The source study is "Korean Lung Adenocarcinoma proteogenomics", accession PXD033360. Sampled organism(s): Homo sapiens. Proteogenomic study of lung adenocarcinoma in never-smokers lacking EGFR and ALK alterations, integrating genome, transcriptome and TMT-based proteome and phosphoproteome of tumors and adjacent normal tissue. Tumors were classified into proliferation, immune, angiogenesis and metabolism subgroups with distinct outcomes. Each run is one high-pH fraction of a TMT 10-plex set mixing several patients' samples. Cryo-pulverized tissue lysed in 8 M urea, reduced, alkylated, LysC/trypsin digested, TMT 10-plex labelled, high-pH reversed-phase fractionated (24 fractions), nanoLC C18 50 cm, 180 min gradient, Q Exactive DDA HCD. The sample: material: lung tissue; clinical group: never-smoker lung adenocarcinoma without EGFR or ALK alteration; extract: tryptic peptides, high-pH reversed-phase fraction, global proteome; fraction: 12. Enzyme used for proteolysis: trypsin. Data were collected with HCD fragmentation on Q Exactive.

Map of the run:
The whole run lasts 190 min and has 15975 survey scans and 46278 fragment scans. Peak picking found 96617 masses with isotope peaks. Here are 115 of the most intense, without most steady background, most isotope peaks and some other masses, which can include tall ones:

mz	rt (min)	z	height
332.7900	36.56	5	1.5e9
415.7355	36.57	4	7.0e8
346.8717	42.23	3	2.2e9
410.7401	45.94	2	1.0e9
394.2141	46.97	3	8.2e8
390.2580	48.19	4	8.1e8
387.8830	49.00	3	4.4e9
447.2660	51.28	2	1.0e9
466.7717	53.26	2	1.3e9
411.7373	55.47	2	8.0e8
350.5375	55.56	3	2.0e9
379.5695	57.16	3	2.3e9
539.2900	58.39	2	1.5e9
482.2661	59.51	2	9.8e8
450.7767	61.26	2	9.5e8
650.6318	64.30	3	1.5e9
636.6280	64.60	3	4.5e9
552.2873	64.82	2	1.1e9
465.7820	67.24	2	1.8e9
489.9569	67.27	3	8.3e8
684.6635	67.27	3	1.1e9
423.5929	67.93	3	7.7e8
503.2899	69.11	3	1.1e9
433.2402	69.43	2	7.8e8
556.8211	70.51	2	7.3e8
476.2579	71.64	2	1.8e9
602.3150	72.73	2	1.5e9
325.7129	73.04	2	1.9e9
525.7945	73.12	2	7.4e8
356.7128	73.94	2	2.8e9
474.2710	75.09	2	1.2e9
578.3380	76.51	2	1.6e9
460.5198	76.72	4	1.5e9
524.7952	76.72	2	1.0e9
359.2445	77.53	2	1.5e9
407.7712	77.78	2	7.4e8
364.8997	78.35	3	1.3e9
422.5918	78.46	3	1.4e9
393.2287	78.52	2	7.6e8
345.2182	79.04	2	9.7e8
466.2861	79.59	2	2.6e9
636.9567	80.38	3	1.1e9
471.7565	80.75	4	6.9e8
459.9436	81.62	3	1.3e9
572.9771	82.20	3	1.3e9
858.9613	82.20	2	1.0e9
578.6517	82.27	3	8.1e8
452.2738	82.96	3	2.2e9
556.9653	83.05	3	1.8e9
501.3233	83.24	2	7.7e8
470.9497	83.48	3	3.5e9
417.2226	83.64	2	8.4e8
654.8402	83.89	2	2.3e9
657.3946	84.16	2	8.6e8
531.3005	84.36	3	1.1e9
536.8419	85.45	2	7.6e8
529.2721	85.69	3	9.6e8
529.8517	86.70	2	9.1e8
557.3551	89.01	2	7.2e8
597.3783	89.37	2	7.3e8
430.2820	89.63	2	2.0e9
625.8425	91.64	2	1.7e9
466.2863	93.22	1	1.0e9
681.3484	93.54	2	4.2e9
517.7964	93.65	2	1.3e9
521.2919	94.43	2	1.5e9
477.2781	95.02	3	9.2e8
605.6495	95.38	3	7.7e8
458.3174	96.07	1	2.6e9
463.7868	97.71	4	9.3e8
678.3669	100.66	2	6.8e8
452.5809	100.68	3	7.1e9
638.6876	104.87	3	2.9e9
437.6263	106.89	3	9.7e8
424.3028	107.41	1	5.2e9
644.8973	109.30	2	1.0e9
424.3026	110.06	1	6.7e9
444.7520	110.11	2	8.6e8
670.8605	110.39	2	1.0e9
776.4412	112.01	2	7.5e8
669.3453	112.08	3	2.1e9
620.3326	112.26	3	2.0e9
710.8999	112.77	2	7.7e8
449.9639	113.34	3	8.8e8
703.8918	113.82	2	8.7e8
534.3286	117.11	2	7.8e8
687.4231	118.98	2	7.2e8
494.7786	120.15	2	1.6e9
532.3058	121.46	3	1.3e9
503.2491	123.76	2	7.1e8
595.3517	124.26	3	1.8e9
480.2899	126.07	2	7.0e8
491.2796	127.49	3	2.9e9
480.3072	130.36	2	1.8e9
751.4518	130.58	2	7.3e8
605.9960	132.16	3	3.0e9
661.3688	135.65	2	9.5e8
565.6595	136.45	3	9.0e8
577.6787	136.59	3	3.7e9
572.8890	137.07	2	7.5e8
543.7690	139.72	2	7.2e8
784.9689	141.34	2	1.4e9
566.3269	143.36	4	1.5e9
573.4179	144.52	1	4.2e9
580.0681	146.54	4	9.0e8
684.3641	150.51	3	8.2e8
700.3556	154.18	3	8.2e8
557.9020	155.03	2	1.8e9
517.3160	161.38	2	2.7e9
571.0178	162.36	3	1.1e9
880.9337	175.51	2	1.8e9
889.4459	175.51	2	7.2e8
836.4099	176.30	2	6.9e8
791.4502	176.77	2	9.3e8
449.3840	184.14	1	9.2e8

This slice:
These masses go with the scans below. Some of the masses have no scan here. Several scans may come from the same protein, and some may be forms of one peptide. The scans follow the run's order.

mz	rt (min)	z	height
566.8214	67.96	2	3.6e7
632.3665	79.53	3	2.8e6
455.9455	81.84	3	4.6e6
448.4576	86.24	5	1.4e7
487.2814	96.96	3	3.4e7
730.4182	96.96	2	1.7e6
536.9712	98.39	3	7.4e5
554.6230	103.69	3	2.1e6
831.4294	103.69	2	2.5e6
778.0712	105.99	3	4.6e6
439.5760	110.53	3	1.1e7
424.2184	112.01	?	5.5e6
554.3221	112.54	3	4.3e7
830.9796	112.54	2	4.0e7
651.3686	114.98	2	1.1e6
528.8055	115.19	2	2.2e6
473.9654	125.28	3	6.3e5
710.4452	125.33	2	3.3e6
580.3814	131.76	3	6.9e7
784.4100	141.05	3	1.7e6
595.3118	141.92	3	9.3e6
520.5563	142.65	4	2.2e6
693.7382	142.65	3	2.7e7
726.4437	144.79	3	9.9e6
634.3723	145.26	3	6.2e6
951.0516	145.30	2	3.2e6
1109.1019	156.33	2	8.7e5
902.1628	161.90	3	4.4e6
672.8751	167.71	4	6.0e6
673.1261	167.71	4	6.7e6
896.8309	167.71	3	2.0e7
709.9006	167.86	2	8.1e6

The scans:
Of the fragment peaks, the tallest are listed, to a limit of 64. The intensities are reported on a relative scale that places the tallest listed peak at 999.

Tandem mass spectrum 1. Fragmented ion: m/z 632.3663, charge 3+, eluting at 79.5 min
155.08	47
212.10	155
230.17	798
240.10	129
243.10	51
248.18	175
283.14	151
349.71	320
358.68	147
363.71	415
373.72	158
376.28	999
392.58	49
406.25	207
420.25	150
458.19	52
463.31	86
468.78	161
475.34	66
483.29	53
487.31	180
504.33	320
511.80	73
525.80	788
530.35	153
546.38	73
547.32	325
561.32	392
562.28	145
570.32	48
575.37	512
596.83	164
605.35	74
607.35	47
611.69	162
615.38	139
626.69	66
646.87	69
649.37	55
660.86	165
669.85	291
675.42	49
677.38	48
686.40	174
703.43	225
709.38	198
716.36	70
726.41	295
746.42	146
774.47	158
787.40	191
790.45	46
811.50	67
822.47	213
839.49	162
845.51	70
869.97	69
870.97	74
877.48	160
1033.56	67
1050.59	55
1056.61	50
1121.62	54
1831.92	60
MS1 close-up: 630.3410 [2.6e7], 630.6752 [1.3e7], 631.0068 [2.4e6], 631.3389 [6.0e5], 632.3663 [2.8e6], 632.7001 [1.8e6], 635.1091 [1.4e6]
Peak annotations: 212.10 [internal NP], 230.17 [intact tag], 283.14 [internal PNA], 363.71 [b4^2+], 376.28 [y1], 420.25 [b5^2+], 468.78 [b6^2+], 483.29 [b2-NH3], 487.31 [y2-NH3], 504.33 [y2], 525.80 [b7^2+], 561.32 [b8^2+], 575.37 [y3], 596.83 [b9^2+], 626.69 [precursor-NH3^3+], 660.86 [b10^2+], 686.40 [y4-NH3], 703.43 [y4], 709.38 [b4-NH3], 726.41 [b4], 774.47 [y5], 811.50 [a5], 822.47 [b5-NH3], 839.49 [b5], 845.51 [y6], 1033.56 [b7-NH3], 1050.59 [b7], 1056.61 [y8]
Best match: [+229.1629]-RNPELPNAAQAQK[+229.1629] (confidence 99%)
From: SWI/SNF-related matrix-associated actin-dependent regulator of chromatin subfamily A member 5 (SMARCA5, O60264)

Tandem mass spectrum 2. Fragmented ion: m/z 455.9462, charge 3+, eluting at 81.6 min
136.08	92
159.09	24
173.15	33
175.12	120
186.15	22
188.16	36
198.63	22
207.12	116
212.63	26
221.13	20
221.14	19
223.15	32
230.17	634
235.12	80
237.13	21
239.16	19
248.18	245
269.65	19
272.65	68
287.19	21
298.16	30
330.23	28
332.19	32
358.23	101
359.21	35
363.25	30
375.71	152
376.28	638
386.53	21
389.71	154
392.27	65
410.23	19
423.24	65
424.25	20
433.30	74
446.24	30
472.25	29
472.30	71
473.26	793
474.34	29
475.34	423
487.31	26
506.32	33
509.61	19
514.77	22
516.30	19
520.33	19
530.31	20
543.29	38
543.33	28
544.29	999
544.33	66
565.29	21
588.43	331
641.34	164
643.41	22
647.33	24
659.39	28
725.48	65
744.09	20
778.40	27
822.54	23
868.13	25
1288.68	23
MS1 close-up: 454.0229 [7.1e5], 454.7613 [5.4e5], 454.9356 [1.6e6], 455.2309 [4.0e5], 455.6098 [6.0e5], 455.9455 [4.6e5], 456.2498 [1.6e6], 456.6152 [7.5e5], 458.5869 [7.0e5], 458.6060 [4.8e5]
Peak annotations: 207.12 [internal PH-CO], 230.17 [intact tag], 235.12 [internal PH], 330.23 [a1], 358.23 [b1], 363.25 [y4^2+], 376.28 [y1], 389.71 [b5^2+], 446.24 [b6^2+], 473.26 [b2], 475.34 [y2], 516.30 [a3], 544.29 [b3], 588.43 [y3], 641.34 [b4], 725.48 [y4], 778.40 [b5], 822.54 [y5]
Best match: [+229.1629]-QDAPHLVK[+229.1629] (confidence 99%)
From: Ribosomal protein S6 kinase alpha-3 (RPS6KA3, P51812)

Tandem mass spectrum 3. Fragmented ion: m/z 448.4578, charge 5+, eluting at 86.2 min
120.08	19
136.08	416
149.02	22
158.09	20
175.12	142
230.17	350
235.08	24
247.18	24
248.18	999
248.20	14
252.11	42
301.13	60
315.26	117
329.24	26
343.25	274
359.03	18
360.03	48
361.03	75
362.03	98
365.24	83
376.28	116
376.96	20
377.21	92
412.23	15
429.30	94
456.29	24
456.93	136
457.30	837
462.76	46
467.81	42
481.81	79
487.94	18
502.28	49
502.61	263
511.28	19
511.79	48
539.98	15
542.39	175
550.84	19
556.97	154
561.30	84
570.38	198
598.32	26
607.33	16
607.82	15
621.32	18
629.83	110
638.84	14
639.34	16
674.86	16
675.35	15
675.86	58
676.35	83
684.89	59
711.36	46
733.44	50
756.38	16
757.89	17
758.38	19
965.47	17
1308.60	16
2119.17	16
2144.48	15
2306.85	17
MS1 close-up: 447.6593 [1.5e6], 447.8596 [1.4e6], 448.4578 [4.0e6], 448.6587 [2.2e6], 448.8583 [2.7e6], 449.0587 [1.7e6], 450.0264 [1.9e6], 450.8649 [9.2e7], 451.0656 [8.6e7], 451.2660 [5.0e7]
Peak annotations: nothing assigned
Best match: unknown

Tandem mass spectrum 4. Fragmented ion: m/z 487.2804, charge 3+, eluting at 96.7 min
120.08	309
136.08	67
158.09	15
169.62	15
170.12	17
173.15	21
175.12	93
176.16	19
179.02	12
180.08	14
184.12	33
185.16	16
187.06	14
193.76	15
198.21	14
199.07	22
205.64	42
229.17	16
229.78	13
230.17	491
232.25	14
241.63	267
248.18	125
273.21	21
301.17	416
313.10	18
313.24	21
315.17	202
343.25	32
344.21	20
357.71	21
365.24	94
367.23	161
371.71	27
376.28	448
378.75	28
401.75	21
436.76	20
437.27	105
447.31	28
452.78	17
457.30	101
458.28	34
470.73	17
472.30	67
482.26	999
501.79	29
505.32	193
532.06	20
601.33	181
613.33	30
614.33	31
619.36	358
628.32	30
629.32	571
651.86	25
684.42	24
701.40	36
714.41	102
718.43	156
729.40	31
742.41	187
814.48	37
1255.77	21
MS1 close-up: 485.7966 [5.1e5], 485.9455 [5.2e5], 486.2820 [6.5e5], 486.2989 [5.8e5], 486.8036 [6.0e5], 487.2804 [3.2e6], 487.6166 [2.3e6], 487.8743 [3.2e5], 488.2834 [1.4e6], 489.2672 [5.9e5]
Peak annotations: 120.08 [F immonium], 184.12 [b1^2+], 230.17 [intact tag], 241.63 [b2^2+], 315.17 [b3^2+], 367.23 [b1], 371.71 [b4^2+], 376.28 [y1], 482.26 [b2], 505.32 [y2], 601.33 [a3], 619.36 [y3], 629.32 [b3], 701.40 [y4-NH3], 714.41 [a4], 718.43 [y4], 742.41 [b4], 814.48 [y5-NH3]
Best match: [+229.1629]-HDFLVNEK[+229.1629] (confidence 99%)
From: Coatomer subunit beta (COPB1, P53618)

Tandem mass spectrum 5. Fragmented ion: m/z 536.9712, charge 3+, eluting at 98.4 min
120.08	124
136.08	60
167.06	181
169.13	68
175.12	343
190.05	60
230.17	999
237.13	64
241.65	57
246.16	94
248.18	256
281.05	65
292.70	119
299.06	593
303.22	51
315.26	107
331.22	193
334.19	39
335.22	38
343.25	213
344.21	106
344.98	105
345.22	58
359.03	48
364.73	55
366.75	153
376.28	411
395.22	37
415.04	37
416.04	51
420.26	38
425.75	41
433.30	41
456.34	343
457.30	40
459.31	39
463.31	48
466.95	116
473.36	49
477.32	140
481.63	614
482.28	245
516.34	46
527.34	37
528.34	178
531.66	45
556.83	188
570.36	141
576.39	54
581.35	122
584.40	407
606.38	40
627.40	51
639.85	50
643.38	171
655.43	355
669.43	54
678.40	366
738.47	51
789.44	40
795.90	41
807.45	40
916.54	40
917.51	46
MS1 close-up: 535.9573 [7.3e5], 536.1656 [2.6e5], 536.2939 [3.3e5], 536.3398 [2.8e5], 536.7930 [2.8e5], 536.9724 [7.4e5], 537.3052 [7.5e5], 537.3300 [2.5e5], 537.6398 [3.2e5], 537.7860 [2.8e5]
Peak annotations: 175.12 [y1], 230.17 [intact tag], 241.65 [y4^2+], 246.16 [y2], 315.26 [a1], 334.19 [internal PVH], 343.25 [b1], 345.22 [y3], 395.22 [y7-H2O^2+], 456.34 [b2], 482.28 [y4], 581.35 [y5], 584.40 [b3], 655.43 [b4], 678.40 [y6], 738.47 [b5-CH4SO], 789.44 [y7-H2O], 807.45 [y7]
Best match: [+229.1629]-LLQAM[+15.9949]EPVHVAR (confidence 90%)
From: 26S proteasome non-ATPase regulatory subunit 5 (PSMD5, Q16401)

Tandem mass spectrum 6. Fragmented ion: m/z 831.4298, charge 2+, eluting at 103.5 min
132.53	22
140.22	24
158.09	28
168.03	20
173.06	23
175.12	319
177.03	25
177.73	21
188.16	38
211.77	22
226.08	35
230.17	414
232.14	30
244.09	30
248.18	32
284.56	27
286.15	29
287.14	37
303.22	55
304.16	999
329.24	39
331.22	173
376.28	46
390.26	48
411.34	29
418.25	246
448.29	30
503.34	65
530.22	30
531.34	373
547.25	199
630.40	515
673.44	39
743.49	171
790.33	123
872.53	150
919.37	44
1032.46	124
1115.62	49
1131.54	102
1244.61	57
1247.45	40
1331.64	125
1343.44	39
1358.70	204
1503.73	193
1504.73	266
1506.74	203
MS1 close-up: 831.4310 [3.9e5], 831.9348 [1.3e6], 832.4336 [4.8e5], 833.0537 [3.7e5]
Peak annotations: 158.09 [y1-NH3], 173.06 [internal GD], 175.12 [y1], 226.08 [internal EN-H2O], 230.17 [intact tag], 244.09 [internal EN], 286.15 [y2-H2O], 287.14 [y2-NH3], 303.22 [a1], 304.16 [y2], 331.22 [b1], 390.26 [a2], 418.25 [b2], 503.34 [a3], 530.22 [y5-NH3], 531.34 [b3], 547.25 [y5], 630.40 [b4], 743.49 [b5], 790.33 [y7], 872.53 [b6], 919.37 [y8], 1032.46 [y9], 1115.62 [b8], 1131.54 [y10], 1244.61 [y11], 1331.64 [y12], 1358.70 [b11]
Best match: [+229.1629]-TSLVIENEAGDER (confidence 99%)
From: Inter-alpha-trypsin inhibitor heavy chain H2 (ITIH2, P19823)

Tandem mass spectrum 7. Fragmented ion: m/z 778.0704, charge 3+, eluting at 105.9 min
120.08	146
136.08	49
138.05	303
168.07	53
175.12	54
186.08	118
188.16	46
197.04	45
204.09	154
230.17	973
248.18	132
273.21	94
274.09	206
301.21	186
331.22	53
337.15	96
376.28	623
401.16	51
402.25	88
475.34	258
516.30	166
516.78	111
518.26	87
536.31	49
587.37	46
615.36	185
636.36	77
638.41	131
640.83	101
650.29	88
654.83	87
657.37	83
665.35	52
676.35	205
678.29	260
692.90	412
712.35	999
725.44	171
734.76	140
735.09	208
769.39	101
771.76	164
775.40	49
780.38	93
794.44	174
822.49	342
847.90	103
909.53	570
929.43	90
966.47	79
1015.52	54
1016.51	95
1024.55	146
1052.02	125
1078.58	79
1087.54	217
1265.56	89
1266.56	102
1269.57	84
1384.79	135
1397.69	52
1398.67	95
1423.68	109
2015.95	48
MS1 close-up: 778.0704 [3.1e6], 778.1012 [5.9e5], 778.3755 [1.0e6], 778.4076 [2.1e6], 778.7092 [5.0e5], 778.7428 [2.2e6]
Peak annotations: 120.08 [F immonium], 136.08 [Y immonium], 230.17 [intact tag], 273.21 [a1], 301.21 [b1], 376.28 [y1], 402.25 [b2], 475.34 [y2], 516.30 [b3], 516.78 [b7^2+], 587.37 [a4], 615.36 [b4], 638.41 [y3], 654.83 [b9^2+], 712.35 [b10^2+], 725.44 [y4], 775.40 [b5], 822.49 [y5], 847.90 [b13^2+], 909.53 [y6], 929.43 [b14^2+], 1015.52 [b7-NH3], 1016.51 [y15^2+], 1024.55 [y7], 1423.68 [b10]
Best match: [+229.1629]-ATNVC[+57.0215]TRFEDSPSYVK[+229.1629] (confidence 99%)
From: SWI/SNF-related matrix-associated actin-dependent regulator of chromatin subfamily A member 5 (SMARCA5, O60264)

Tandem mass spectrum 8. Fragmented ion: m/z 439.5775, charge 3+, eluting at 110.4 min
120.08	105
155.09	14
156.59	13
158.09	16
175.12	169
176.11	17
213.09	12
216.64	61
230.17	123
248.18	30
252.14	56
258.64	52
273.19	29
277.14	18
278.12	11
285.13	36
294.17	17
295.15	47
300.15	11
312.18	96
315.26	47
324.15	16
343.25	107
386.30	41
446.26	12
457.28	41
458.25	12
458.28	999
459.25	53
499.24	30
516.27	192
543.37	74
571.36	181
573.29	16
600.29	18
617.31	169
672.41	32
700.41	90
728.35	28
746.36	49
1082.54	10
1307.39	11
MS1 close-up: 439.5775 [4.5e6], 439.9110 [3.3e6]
Peak annotations: 120.08 [F immonium], 156.59 [y2^2+], 158.09 [y1-NH3], 175.12 [y1], 230.17 [intact tag], 258.64 [y4^2+], 285.13 [internal FH], 294.17 [y2-H2O], 295.15 [y2-NH3], 300.15 [y5-H2O^2+], 312.18 [y2], 315.26 [a1], 343.25 [b1], 458.28 [b2], 459.25 [y3], 499.24 [y4-NH3], 516.27 [y4], 543.37 [a3], 571.36 [b3], 600.29 [y5-NH3], 617.31 [y5], 672.41 [a4], 700.41 [b4], 728.35 [y6-H2O], 746.36 [y6]
Best match: [+229.1629]-LDIETGFHR (confidence 99%)
From: Protein SGT1 homolog (SUGT1, Q9Y2Z0)

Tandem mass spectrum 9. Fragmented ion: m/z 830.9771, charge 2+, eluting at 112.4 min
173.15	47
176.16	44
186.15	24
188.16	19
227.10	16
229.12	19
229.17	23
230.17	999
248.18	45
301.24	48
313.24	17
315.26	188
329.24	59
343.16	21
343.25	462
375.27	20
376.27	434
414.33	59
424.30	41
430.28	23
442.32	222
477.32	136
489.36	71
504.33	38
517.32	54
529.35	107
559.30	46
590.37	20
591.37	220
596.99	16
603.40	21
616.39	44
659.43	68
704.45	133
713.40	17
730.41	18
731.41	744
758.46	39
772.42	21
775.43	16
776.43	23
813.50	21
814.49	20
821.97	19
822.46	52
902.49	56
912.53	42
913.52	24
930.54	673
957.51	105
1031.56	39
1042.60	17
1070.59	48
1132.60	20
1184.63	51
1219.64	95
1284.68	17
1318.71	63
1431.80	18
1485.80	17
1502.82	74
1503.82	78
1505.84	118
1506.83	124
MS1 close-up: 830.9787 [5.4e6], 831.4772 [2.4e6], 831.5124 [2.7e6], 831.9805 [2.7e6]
Peak annotations: 227.10 [internal PE], 230.17 [intact tag], 315.26 [a1], 343.25 [b1], 376.27 [y1], 414.33 [a2], 442.32 [b2], 477.32 [y2], 529.35 [b3], 591.37 [y3], 616.39 [b4], 704.45 [y4], 713.40 [b5-H2O], 731.41 [b5], 821.97 [precursor-H2O^2+], 822.46 [precursor-NH3^2+], 912.53 [y6-H2O], 913.52 [y6-NH3], 930.54 [y6], 957.51 [b7], 1042.60 [a8], 1070.59 [b8], 1132.60 [y8], 1184.63 [b9], 1219.64 [y9], 1318.71 [y10]
Best match: [+229.1629]-LVSSDPEINTK[+229.1629] (confidence 99%)
From: Nuclear migration protein nudC (NUDC, Q9Y266)

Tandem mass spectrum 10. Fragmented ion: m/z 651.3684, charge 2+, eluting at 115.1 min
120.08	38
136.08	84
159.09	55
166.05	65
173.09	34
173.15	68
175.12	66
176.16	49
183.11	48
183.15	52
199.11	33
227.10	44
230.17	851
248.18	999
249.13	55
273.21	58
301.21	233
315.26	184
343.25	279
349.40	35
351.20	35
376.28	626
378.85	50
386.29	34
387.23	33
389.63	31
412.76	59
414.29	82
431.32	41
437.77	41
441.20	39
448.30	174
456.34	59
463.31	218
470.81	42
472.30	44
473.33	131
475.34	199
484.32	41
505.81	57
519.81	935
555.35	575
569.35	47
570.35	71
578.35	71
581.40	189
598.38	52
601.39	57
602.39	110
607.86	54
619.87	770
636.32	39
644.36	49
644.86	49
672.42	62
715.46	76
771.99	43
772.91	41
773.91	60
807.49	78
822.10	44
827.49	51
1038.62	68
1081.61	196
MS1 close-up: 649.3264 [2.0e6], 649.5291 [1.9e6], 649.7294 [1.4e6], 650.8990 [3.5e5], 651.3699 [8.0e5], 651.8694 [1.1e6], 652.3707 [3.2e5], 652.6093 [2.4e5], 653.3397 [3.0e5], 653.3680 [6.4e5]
Peak annotations: nothing assigned
Best match: not identified

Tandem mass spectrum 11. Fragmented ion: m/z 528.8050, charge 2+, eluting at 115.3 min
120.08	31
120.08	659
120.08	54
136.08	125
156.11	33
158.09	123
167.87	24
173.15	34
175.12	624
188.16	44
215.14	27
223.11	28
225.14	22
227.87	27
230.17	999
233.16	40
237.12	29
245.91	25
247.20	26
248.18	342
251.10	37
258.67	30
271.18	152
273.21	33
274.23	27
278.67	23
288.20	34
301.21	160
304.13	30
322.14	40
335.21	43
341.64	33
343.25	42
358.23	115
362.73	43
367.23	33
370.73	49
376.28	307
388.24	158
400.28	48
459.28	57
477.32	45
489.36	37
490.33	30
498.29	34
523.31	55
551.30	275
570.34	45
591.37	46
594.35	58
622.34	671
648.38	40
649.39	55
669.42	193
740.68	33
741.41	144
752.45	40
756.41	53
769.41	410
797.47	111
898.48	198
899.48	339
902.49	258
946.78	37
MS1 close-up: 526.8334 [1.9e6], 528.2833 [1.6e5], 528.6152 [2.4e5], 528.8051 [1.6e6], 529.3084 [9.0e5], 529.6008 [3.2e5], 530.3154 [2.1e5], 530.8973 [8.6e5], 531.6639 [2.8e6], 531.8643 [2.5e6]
Peak annotations: 120.08 [F immonium], 136.08 [Y immonium], 158.09 [y1-NH3], 175.12 [y1], 223.11 [internal SY-CO], 230.17 [intact tag], 251.10 [internal SY], 271.18 [y2-NH3], 273.21 [a1], 288.20 [y2], 301.21 [b1], 304.13 [internal SYA-H2O], 322.14 [internal SYA], 388.24 [b2], 523.31 [a3], 551.30 [b3], 594.35 [a4], 622.34 [b4], 741.41 [a5], 756.41 [y6], 769.41 [b5]
Best match: [+229.1629]-ASYAFLR (confidence 95%)
From: Leucine-rich repeat-containing protein 14 (LRRC14, Q15048)

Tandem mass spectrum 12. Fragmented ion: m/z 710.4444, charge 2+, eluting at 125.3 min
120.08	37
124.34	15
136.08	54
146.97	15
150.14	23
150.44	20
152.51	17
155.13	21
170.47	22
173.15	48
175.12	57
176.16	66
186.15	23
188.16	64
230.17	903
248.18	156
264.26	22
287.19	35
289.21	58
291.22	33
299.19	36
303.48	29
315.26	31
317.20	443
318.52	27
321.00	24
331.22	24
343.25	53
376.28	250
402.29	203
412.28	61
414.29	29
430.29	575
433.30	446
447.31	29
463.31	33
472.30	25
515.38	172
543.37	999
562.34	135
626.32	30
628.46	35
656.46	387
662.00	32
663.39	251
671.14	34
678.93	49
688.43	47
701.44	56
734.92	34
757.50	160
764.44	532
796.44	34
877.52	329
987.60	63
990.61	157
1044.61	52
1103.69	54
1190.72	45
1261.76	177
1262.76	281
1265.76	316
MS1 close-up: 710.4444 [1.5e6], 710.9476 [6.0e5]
Peak annotations: 230.17 [intact tag], 289.21 [a1], 317.20 [b1], 376.28 [y1], 402.29 [a2], 412.28 [b2-H2O], 430.29 [b2], 433.30 [y2], 515.38 [a3], 543.37 [b3], 562.34 [y3], 628.46 [a4], 656.46 [b4], 663.39 [y4], 701.44 [precursor-H2O^2+], 757.50 [b5], 764.44 [y5], 877.52 [y6], 987.60 [b7], 990.61 [y7], 1044.61 [b8], 1103.69 [y8]
Best match: [+229.1629]-SLLITTEGK[+229.1629] (confidence 99%)
From: Protein RCC2 (RCC2, Q9P258)

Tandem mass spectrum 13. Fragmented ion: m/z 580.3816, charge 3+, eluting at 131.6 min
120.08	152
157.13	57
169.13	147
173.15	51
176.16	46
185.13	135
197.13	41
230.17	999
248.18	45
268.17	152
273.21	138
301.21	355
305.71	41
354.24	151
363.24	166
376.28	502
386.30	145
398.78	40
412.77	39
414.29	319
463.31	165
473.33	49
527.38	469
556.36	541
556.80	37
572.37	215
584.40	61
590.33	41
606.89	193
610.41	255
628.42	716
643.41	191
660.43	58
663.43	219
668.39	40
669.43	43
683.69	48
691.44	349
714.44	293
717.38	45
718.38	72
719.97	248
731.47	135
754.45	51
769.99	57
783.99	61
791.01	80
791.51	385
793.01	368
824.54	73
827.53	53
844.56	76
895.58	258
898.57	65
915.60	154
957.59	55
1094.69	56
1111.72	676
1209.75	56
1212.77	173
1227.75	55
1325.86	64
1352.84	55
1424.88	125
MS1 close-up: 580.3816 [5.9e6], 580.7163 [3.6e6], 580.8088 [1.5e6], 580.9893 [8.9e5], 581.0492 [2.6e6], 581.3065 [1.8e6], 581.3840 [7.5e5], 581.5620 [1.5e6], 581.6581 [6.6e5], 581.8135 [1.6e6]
Peak annotations: 157.13 [internal AI-CO], 169.13 [internal PV-CO], 185.13 [internal AI], 197.13 [internal PV], 230.17 [intact tag], 268.17 [internal PVA], 273.21 [a1], 301.21 [b1], 376.28 [y1], 386.30 [a2], 414.29 [b2], 527.38 [b3], 556.36 [y9^2+], 572.37 [y3-NH3], 606.89 [y10^2+], 610.41 [b4-H2O], 628.42 [b4], 643.41 [y4-NH3], 660.43 [y4], 663.43 [y11^2+], 714.44 [y5-NH3], 719.97 [y12^2+], 731.47 [y5], 824.54 [b6], 827.53 [y6-NH3], 844.56 [y6], 895.58 [b7], 898.57 [y7-NH3], 915.60 [y7], 1094.69 [y9-NH3], 1111.72 [y9], 1212.77 [y10]
Best match: [+229.1629]-ALLTPVAIAAGRK[+229.1629] (confidence 99%)
From: Glutathione reductase, mitochondrial (GSR, P00390)

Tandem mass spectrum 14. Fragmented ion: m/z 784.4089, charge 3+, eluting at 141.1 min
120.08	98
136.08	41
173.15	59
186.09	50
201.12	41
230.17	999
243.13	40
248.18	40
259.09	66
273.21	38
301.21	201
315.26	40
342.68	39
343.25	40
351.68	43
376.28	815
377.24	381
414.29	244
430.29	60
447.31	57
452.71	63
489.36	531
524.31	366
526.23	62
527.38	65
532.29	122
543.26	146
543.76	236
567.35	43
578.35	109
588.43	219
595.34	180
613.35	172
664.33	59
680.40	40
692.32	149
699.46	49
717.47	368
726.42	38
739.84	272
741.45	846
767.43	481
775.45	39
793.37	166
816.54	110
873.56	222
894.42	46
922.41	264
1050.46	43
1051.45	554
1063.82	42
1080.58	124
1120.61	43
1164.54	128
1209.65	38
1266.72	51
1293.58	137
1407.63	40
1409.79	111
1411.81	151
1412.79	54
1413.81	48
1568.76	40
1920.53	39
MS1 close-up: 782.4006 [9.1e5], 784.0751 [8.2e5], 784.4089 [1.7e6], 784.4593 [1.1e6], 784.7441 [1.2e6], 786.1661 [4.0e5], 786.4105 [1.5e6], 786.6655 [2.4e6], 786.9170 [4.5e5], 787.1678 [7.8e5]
Peak annotations: 230.17 [intact tag], 376.28 [y1], 489.36 [y2], 532.29 [b3], 588.43 [y3], 664.33 [a4], 692.32 [b4], 699.46 [y4-H2O], 717.47 [y4], 793.37 [b5], 816.54 [y5], 873.56 [y6], 894.42 [a6], 922.41 [b6], 1051.45 [b7], 1164.54 [b8], 1293.58 [b9], 1407.63 [b10], 1411.81 [y11-H2O], 1412.79 [y11-NH3]
Best match: [+229.1629]-STNC[+57.0215]TEELENAGVEVLK[+229.1629] (confidence 99%)
From: Glutathione reductase, mitochondrial (GSR, P00390)

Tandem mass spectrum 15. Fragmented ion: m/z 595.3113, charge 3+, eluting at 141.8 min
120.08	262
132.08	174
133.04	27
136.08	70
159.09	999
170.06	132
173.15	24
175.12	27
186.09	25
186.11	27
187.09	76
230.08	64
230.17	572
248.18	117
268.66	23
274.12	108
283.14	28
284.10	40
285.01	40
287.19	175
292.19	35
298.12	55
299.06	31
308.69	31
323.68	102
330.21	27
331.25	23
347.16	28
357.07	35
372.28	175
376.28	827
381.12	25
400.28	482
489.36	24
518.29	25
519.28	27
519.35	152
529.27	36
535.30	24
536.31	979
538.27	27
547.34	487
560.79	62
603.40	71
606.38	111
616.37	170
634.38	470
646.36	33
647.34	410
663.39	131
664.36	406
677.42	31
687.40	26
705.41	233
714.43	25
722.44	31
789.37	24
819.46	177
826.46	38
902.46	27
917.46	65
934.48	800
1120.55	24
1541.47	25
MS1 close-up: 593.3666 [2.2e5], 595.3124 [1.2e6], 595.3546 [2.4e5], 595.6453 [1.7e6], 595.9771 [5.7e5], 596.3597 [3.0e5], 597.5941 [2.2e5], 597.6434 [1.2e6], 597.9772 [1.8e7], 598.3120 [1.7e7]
Peak annotations: 120.08 [F immonium], 133.04 [C(cam) immonium], 159.09 [W immonium], 186.09 [internal AN], 230.08 [internal ND], 230.17 [intact tag], 268.66 [y2^2+], 287.19 [b1], 372.28 [a2], 376.28 [y1], 400.28 [b2], 518.29 [y2-H2O], 519.28 [y2-NH3], 519.35 [a3], 536.31 [y2], 547.34 [b3], 606.38 [a4], 616.37 [b4-H2O], 634.38 [b4], 646.36 [y3-H2O], 647.34 [y3-NH3], 664.36 [y3], 677.42 [a5], 687.40 [b5-H2O], 705.41 [b5], 819.46 [b6], 917.46 [b7-NH3], 934.48 [b7]
Best match: [+229.1629]-GLFSANDWQC[+57.0215]K[+229.1629] (confidence 99%)
From: Zinc finger Ran-binding domain-containing protein 2 (ZRANB2, O95218)

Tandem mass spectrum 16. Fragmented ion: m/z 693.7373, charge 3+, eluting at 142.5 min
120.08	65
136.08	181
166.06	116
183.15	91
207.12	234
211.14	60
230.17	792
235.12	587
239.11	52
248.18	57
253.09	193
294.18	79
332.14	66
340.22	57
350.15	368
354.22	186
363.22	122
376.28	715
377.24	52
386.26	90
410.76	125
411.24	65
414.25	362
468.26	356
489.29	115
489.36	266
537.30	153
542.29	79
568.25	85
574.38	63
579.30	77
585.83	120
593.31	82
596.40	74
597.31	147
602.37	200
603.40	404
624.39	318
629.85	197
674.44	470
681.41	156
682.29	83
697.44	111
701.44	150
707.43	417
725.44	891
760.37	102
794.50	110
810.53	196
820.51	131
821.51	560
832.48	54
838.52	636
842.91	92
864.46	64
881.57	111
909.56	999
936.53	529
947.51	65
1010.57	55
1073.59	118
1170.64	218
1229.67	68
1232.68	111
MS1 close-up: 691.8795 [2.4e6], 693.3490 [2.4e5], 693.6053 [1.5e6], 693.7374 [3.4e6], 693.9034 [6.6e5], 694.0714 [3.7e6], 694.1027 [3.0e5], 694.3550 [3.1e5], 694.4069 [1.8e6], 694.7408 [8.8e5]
Peak annotations: 120.08 [F immonium], 183.15 [internal PL-CO], 207.12 [internal PH-CO], 211.14 [internal PL], 230.17 [intact tag], 235.12 [internal PH], 253.09 [internal HD], 350.15 [internal PHD], 376.28 [y1], 386.26 [a2], 414.25 [b2], 489.36 [y2], 537.30 [y7^2+], 568.25 [internal PHDFA], 585.83 [y8^2+], 596.40 [a4], 603.40 [y3], 624.39 [b4], 629.85 [b10^2+], 674.44 [y4], 682.29 [internal PHDFAN], 697.44 [a5], 707.43 [b5-H2O], 725.44 [b5], 810.53 [a6], 820.51 [b6-H2O], 821.51 [y5], 838.52 [b6], 881.57 [a7], 909.56 [b7], 936.53 [y6], 1073.59 [y7], 1170.64 [y8]
Best match: [+229.1629]-PSPLTLAPHDFANIK[+229.1629] (confidence 99%)
From: Coatomer subunit beta (COPB1, P53618)

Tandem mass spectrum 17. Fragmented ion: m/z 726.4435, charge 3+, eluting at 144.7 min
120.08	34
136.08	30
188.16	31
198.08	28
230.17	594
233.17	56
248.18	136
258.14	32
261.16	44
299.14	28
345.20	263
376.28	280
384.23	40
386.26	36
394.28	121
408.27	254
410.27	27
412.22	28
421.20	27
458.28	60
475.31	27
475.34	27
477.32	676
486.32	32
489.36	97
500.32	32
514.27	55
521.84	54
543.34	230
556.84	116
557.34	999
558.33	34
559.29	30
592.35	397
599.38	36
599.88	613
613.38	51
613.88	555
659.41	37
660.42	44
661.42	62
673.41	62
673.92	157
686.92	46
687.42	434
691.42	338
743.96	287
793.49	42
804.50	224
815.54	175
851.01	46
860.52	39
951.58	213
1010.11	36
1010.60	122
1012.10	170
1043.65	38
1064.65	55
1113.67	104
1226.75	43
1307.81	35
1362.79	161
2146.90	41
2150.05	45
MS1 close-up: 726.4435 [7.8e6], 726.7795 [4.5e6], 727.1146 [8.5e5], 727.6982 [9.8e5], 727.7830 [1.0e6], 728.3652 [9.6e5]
Peak annotations: 120.08 [F immonium], 230.17 [intact tag], 233.17 [internal IF-CO], 261.16 [internal IF], 299.14 [internal PSN], 345.20 [b1], 376.28 [y1], 408.27 [b3^2+], 412.22 [internal PSNI], 458.28 [b2], 477.32 [y2], 500.32 [b5^2+], 557.34 [b6^2+], 559.29 [internal PSNIF], 592.35 [y3], 613.88 [b7^2+], 673.41 [y4-H2O], 687.42 [b8^2+], 691.42 [y4], 743.96 [b9^2+], 793.49 [b10^2+], 804.50 [y5], 815.54 [b3], 851.01 [b11^2+], 860.52 [y11^2+], 951.58 [y6], 1064.65 [y7], 1113.67 [b6], 1226.75 [b7], 1362.79 [y10]
Best match: [+229.1629]-DLK[+229.1629]PSNIFLVDTK[+229.1629] (confidence 99%)
From: Interferon-induced, double-stranded RNA-activated protein kinase (EIF2AK2, P19525)

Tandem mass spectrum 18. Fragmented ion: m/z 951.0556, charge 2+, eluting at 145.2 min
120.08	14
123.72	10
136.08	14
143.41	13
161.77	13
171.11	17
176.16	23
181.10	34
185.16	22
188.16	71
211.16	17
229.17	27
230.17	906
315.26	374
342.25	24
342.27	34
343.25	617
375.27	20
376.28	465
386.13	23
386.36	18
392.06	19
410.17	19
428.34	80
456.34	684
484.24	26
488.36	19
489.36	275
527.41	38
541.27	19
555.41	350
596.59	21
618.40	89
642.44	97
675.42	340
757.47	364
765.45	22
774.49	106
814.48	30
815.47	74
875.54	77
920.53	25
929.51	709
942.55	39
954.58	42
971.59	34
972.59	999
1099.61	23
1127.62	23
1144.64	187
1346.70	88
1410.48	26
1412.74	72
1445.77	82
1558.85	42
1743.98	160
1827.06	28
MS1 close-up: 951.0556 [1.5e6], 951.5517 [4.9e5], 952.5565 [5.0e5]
Peak annotations: 230.17 [intact tag], 315.26 [a1], 343.25 [b1], 376.28 [y1], 428.34 [a2], 456.34 [b2], 484.24 [internal PTVGE], 489.36 [y2], 527.41 [a3], 555.41 [b3], 618.40 [y3], 642.44 [b4], 675.42 [y4], 757.47 [b5], 774.49 [y5], 814.48 [b6], 875.54 [y6], 929.51 [b7], 942.55 [precursor-NH3^2+], 954.58 [y7-H2O], 972.59 [y7], 1099.61 [a9], 1127.62 [b9], 1144.64 [y9], 1346.70 [y11], 1412.74 [b12], 1445.77 [y12], 1558.85 [y13]
Best match: [+229.1629]-ILVSDGDPTVGELK[+229.1629] (confidence 99%)
From: Inter-alpha-trypsin inhibitor heavy chain H2 (ITIH2, P19823)

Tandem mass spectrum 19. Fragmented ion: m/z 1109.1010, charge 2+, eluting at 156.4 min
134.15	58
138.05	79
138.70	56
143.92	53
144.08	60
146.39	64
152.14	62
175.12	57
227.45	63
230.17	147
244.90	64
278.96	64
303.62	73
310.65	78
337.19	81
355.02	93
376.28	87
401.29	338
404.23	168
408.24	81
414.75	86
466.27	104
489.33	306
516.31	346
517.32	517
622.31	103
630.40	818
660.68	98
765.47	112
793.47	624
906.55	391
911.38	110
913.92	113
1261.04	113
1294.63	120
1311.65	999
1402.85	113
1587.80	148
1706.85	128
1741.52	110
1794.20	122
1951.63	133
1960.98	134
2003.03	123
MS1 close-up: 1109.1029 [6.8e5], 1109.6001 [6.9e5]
Peak annotations: 175.12 [y1], 230.17 [intact tag], 401.29 [y3], 404.23 [b2], 489.33 [a3], 516.31 [y4], 517.32 [b3], 630.40 [b4], 765.47 [a5], 793.47 [b5], 906.55 [b6], 1294.63 [y11-NH3], 1311.65 [y11], 1587.80 [y13]
Best match: [+229.1629]-SSLLYLPPEQQTDDLLR (confidence 99%)
From: 26S proteasome non-ATPase regulatory subunit 5 (PSMD5, Q16401)

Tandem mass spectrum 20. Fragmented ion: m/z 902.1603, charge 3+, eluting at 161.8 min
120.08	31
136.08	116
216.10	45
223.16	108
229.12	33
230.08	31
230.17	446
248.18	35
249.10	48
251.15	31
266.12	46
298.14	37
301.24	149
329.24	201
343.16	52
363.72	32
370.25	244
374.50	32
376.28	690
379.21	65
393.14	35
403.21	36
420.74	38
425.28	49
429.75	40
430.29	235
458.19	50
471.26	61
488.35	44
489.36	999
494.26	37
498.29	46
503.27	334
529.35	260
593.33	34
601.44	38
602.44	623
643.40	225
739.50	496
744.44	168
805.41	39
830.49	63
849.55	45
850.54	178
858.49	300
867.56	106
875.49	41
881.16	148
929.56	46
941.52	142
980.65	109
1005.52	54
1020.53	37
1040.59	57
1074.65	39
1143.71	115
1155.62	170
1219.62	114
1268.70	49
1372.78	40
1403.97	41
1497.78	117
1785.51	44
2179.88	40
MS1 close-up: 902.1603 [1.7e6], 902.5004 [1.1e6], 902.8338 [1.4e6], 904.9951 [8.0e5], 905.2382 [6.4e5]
Peak annotations: 136.08 [Y immonium], 216.10 [internal NT], 223.16 [internal HI-CO], 229.12 [internal DL], 230.08 [internal ND], 230.17 [intact tag], 251.15 [internal HI], 266.12 [internal QH], 301.24 [a1], 329.24 [b1], 343.16 [internal DLN], 370.25 [y4^2+], 376.28 [y1], 379.21 [internal LQH], 393.14 [internal NDY], 430.29 [b2], 458.19 [internal DLND], 489.36 [y2], 529.35 [b3], 602.44 [y3], 643.40 [b4], 739.50 [y4], 744.44 [b5], 830.49 [a6], 850.54 [y5-NH3], 858.49 [b6], 867.56 [y5], 941.52 [b7-CH4SO], 980.65 [y6], 1005.52 [b7], 1040.59 [b8-CH4SO], 1143.71 [y7], 1155.62 [b9-CH4SO], 1219.62 [b9], 1268.70 [b10-CH4SO], 1372.78 [y9], 1497.78 [b12-CH4SO]
Best match: [+229.1629]-VTVNTNM[+15.9949]VDLNDYLQHILK[+229.1629] (confidence 99%)
From: Coatomer subunit beta (COPB1, P53618)

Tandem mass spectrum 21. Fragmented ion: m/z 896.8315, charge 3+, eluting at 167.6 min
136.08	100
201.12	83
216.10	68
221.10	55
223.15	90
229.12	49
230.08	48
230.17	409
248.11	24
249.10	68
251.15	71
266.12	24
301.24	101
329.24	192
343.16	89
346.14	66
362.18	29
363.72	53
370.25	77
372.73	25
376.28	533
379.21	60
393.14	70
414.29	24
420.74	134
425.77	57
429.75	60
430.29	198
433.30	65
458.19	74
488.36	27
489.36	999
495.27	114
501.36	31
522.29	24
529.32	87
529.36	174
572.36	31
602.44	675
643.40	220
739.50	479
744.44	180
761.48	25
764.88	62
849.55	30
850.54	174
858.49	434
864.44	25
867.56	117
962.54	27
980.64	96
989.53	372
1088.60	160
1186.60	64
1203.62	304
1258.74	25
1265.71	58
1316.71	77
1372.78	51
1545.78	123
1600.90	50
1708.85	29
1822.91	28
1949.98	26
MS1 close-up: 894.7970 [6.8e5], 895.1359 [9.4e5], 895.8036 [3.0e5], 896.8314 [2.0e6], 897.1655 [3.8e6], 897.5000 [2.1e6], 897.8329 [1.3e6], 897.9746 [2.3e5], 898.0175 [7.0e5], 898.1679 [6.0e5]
Relative to scan 20, the neutral mass is about 15.99 Da lighter. Recurring here: that scan's y1, y2, y3, y4, y4^2+, y5, y6 and y9. Shifted by that mass: that scan's b7 to 989.53, b9 to 1203.62.
Peak annotations: 136.08 [Y immonium], 201.12 [internal TV], 216.10 [internal NT], 223.15 [internal HI-CO], 229.12 [internal DL], 230.08 [internal ND], 230.17 [intact tag], 251.15 [internal HI], 266.12 [internal QH], 301.24 [a1], 329.24 [b1], 343.16 [internal DLN], 346.14 [internal MVD], 370.25 [y4^2+], 376.28 [y1], 379.21 [internal LQH], 393.14 [internal NDY], 425.77 [y5-NH3^2+], 430.29 [b2], 458.19 [internal DLND], 489.36 [y2], 501.36 [a3], 529.36 [b3], 572.36 [y7^2+], 602.44 [y3], 643.40 [b4], 739.50 [y4], 744.44 [b5], 850.54 [y5-NH3], 858.49 [b6], 867.56 [y5], 980.64 [y6], 989.53 [b7], 1088.60 [b8], 1186.60 [b9-NH3], 1203.62 [b9], 1258.74 [y8], 1316.71 [b10], 1372.78 [y9], 1545.78 [b12], 1600.90 [y11], 1708.85 [b13], 1949.98 [b15]
Best match: [+229.1629]-VTVNTNMVDLNDYLQHILK[+229.1629] (confidence 99%)
From: Coatomer subunit beta (COPB1, P53618)

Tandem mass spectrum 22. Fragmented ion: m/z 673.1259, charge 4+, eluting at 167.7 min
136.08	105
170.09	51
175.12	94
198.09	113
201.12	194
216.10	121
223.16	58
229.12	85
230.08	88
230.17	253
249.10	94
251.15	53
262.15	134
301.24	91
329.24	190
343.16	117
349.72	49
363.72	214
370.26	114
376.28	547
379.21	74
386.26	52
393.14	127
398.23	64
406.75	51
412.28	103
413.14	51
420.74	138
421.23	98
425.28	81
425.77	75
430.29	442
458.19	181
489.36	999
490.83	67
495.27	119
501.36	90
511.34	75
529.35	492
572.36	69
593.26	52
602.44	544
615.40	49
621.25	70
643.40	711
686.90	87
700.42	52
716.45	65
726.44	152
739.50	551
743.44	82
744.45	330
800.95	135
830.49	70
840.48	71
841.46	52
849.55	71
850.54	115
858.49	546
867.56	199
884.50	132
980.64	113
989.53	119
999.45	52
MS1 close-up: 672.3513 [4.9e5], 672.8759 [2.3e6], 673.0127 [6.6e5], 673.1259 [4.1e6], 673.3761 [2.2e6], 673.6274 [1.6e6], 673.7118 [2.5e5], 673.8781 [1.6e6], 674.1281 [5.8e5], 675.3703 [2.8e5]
Peak annotations: 136.08 [Y immonium], 198.09 [internal NT-H2O], 201.12 [internal TV], 216.10 [internal NT], 223.16 [internal HI-CO], 229.12 [internal DL], 230.08 [internal ND], 230.17 [intact tag], 251.15 [internal HI], 301.24 [a1], 329.24 [b1], 343.16 [internal DLN], 370.26 [y4^2+], 376.28 [y1], 379.21 [internal LQH], 393.14 [internal NDY], 412.28 [b2-H2O], 425.77 [y5-NH3^2+], 430.29 [b2], 458.19 [internal DLND], 489.36 [y2], 490.83 [y6^2+], 501.36 [a3], 511.34 [b3-H2O], 529.35 [b3], 572.36 [y7^2+], 602.44 [y3], 615.40 [a4], 643.40 [b4], 686.90 [y9^2+], 716.45 [a5], 726.44 [b5-H2O], 739.50 [y4], 743.44 [y10^2+], 744.45 [b5], 800.95 [y11^2+], 830.49 [a6], 840.48 [b6-H2O], 841.46 [b6-NH3], 858.49 [b6], 867.56 [y5], 980.64 [y6], 989.53 [b7]
Best match: [+229.1629]-VTVNTNMVDLNDYLQHILK[+229.1629] at M+1 (confidence 99%)
From: Coatomer subunit beta (COPB1, P53618)

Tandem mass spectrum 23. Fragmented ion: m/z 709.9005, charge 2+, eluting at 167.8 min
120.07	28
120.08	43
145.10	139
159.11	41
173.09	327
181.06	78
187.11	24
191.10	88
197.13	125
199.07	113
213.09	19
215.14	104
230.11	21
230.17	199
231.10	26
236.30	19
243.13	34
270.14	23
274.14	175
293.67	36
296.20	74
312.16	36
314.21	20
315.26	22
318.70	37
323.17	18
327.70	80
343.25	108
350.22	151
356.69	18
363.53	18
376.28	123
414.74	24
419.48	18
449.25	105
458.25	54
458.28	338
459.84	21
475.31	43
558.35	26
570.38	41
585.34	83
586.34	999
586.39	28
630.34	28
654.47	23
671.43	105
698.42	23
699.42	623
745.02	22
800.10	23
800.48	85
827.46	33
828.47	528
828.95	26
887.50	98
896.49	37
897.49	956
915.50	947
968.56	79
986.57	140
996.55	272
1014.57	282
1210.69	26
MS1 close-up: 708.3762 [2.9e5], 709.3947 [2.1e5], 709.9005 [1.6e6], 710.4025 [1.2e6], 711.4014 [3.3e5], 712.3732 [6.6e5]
Peak annotations: 120.07 [y1], 159.11 [internal SV-CO], 173.09 [y2-H2O], 187.11 [internal SV], 191.10 [y2], 197.13 [internal IT-H2O], 215.14 [internal IT], 230.17 [intact tag], 243.13 [internal IE], 274.14 [y3-H2O], 296.20 [internal VIT-H2O], 314.21 [internal VIT], 315.26 [a1], 343.25 [b1], 458.28 [b2], 558.35 [a3], 586.34 [b3], 671.43 [a4], 699.42 [b4], 800.48 [a5], 828.47 [b5], 887.50 [a6], 897.49 [b6-H2O], 915.50 [b6], 986.57 [a7], 996.55 [b7-H2O], 1014.57 [b7], 1210.69 [b9-H2O]
Best match: [+229.1629]-LDQIESVITAT (confidence 99%)
From: Inter-alpha-trypsin inhibitor heavy chain H2 (ITIH2, P19823)

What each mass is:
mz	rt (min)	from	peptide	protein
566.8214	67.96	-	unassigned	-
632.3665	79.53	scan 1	[+229.1629]-RNPELPNAAQAQK[+229.1629]	SMARCA5
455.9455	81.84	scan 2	[+229.1629]-QDAPHLVK[+229.1629]	RPS6KA3
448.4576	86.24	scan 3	unassigned	-
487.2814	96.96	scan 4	[+229.1629]-HDFLVNEK[+229.1629]	COPB1
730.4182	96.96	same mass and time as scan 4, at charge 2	[+229.1629]-HDFLVNEK[+229.1629]	COPB1
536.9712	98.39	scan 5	[+229.1629]-LLQAM[+15.9949]EPVHVAR	PSMD5
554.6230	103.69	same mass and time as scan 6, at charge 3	[+229.1629]-TSLVIENEAGDER	ITIH2
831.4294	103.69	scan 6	[+229.1629]-TSLVIENEAGDER	ITIH2
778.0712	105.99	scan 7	[+229.1629]-ATNVC[+57.0215]TRFEDSPSYVK[+229.1629]	SMARCA5
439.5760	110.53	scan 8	[+229.1629]-LDIETGFHR	SUGT1
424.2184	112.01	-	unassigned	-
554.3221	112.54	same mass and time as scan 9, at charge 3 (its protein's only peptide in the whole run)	[+229.1629]-LVSSDPEINTK[+229.1629]	NUDC (rests on one peptide)
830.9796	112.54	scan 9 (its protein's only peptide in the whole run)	[+229.1629]-LVSSDPEINTK[+229.1629]	NUDC (rests on one peptide)
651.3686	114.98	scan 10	unassigned	-
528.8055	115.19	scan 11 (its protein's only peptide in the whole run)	[+229.1629]-ASYAFLR	LRRC14 (rests on one peptide)
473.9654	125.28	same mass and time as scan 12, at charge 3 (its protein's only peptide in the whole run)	[+229.1629]-SLLITTEGK[+229.1629]	RCC2 (rests on one peptide)
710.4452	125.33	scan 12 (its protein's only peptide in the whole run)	[+229.1629]-SLLITTEGK[+229.1629]	RCC2 (rests on one peptide)
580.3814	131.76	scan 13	[+229.1629]-ALLTPVAIAAGRK[+229.1629]	GSR
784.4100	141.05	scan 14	[+229.1629]-STNC[+57.0215]TEELENAGVEVLK[+229.1629]	GSR
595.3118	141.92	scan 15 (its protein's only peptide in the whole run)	[+229.1629]-GLFSANDWQC[+57.0215]K[+229.1629]	ZRANB2 (rests on one peptide)
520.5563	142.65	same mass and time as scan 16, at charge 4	[+229.1629]-PSPLTLAPHDFANIK[+229.1629]	COPB1
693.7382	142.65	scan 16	[+229.1629]-PSPLTLAPHDFANIK[+229.1629]	COPB1
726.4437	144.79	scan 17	[+229.1629]-DLK[+229.1629]PSNIFLVDTK[+229.1629]	EIF2AK2
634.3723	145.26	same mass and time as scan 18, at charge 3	[+229.1629]-ILVSDGDPTVGELK[+229.1629]	ITIH2
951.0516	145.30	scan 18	[+229.1629]-ILVSDGDPTVGELK[+229.1629]	ITIH2
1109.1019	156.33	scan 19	[+229.1629]-SSLLYLPPEQQTDDLLR	PSMD5
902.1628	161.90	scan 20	[+229.1629]-VTVNTNM[+15.9949]VDLNDYLQHILK[+229.1629]	COPB1
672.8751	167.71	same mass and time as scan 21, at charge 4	[+229.1629]-VTVNTNMVDLNDYLQHILK[+229.1629]	COPB1
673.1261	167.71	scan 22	[+229.1629]-VTVNTNMVDLNDYLQHILK[+229.1629] at M+1	COPB1
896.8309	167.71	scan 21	[+229.1629]-VTVNTNMVDLNDYLQHILK[+229.1629]	COPB1
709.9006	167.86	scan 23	[+229.1629]-LDQIESVITAT	ITIH2

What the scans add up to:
- Scans 1 and 7: 2 peptides of SWI/SNF-related matrix-associated actin-dependent regulator of chromatin subfamily A member 5 (SMARCA5, O60264). These scans cover residues 161-176 and 802-814 of its 1052 residues.
- Scans 4, 16, 20, 21 and 22: 3 peptides of Coatomer subunit beta (COPB1, P53618). These scans cover residues 178-185, 772-786 and 853-871 of its 953 residues.
- Scans 5 and 19: 2 peptides of 26S proteasome non-ATPase regulatory subunit 5 (PSMD5, Q16401). These scans cover residues 71-82 and 366-382 of its 504 residues.
- Scans 6, 18 and 23: 3 peptides of Inter-alpha-trypsin inhibitor heavy chain H2 (ITIH2, P19823). These scans cover residues 417-430, 538-548 and 626-638 of its 946 residues.
- Scans 13 and 14: 2 peptides of Glutathione reductase, mitochondrial (GSR, P00390). These scans cover residues 275-291 and 380-392 of its 522 residues.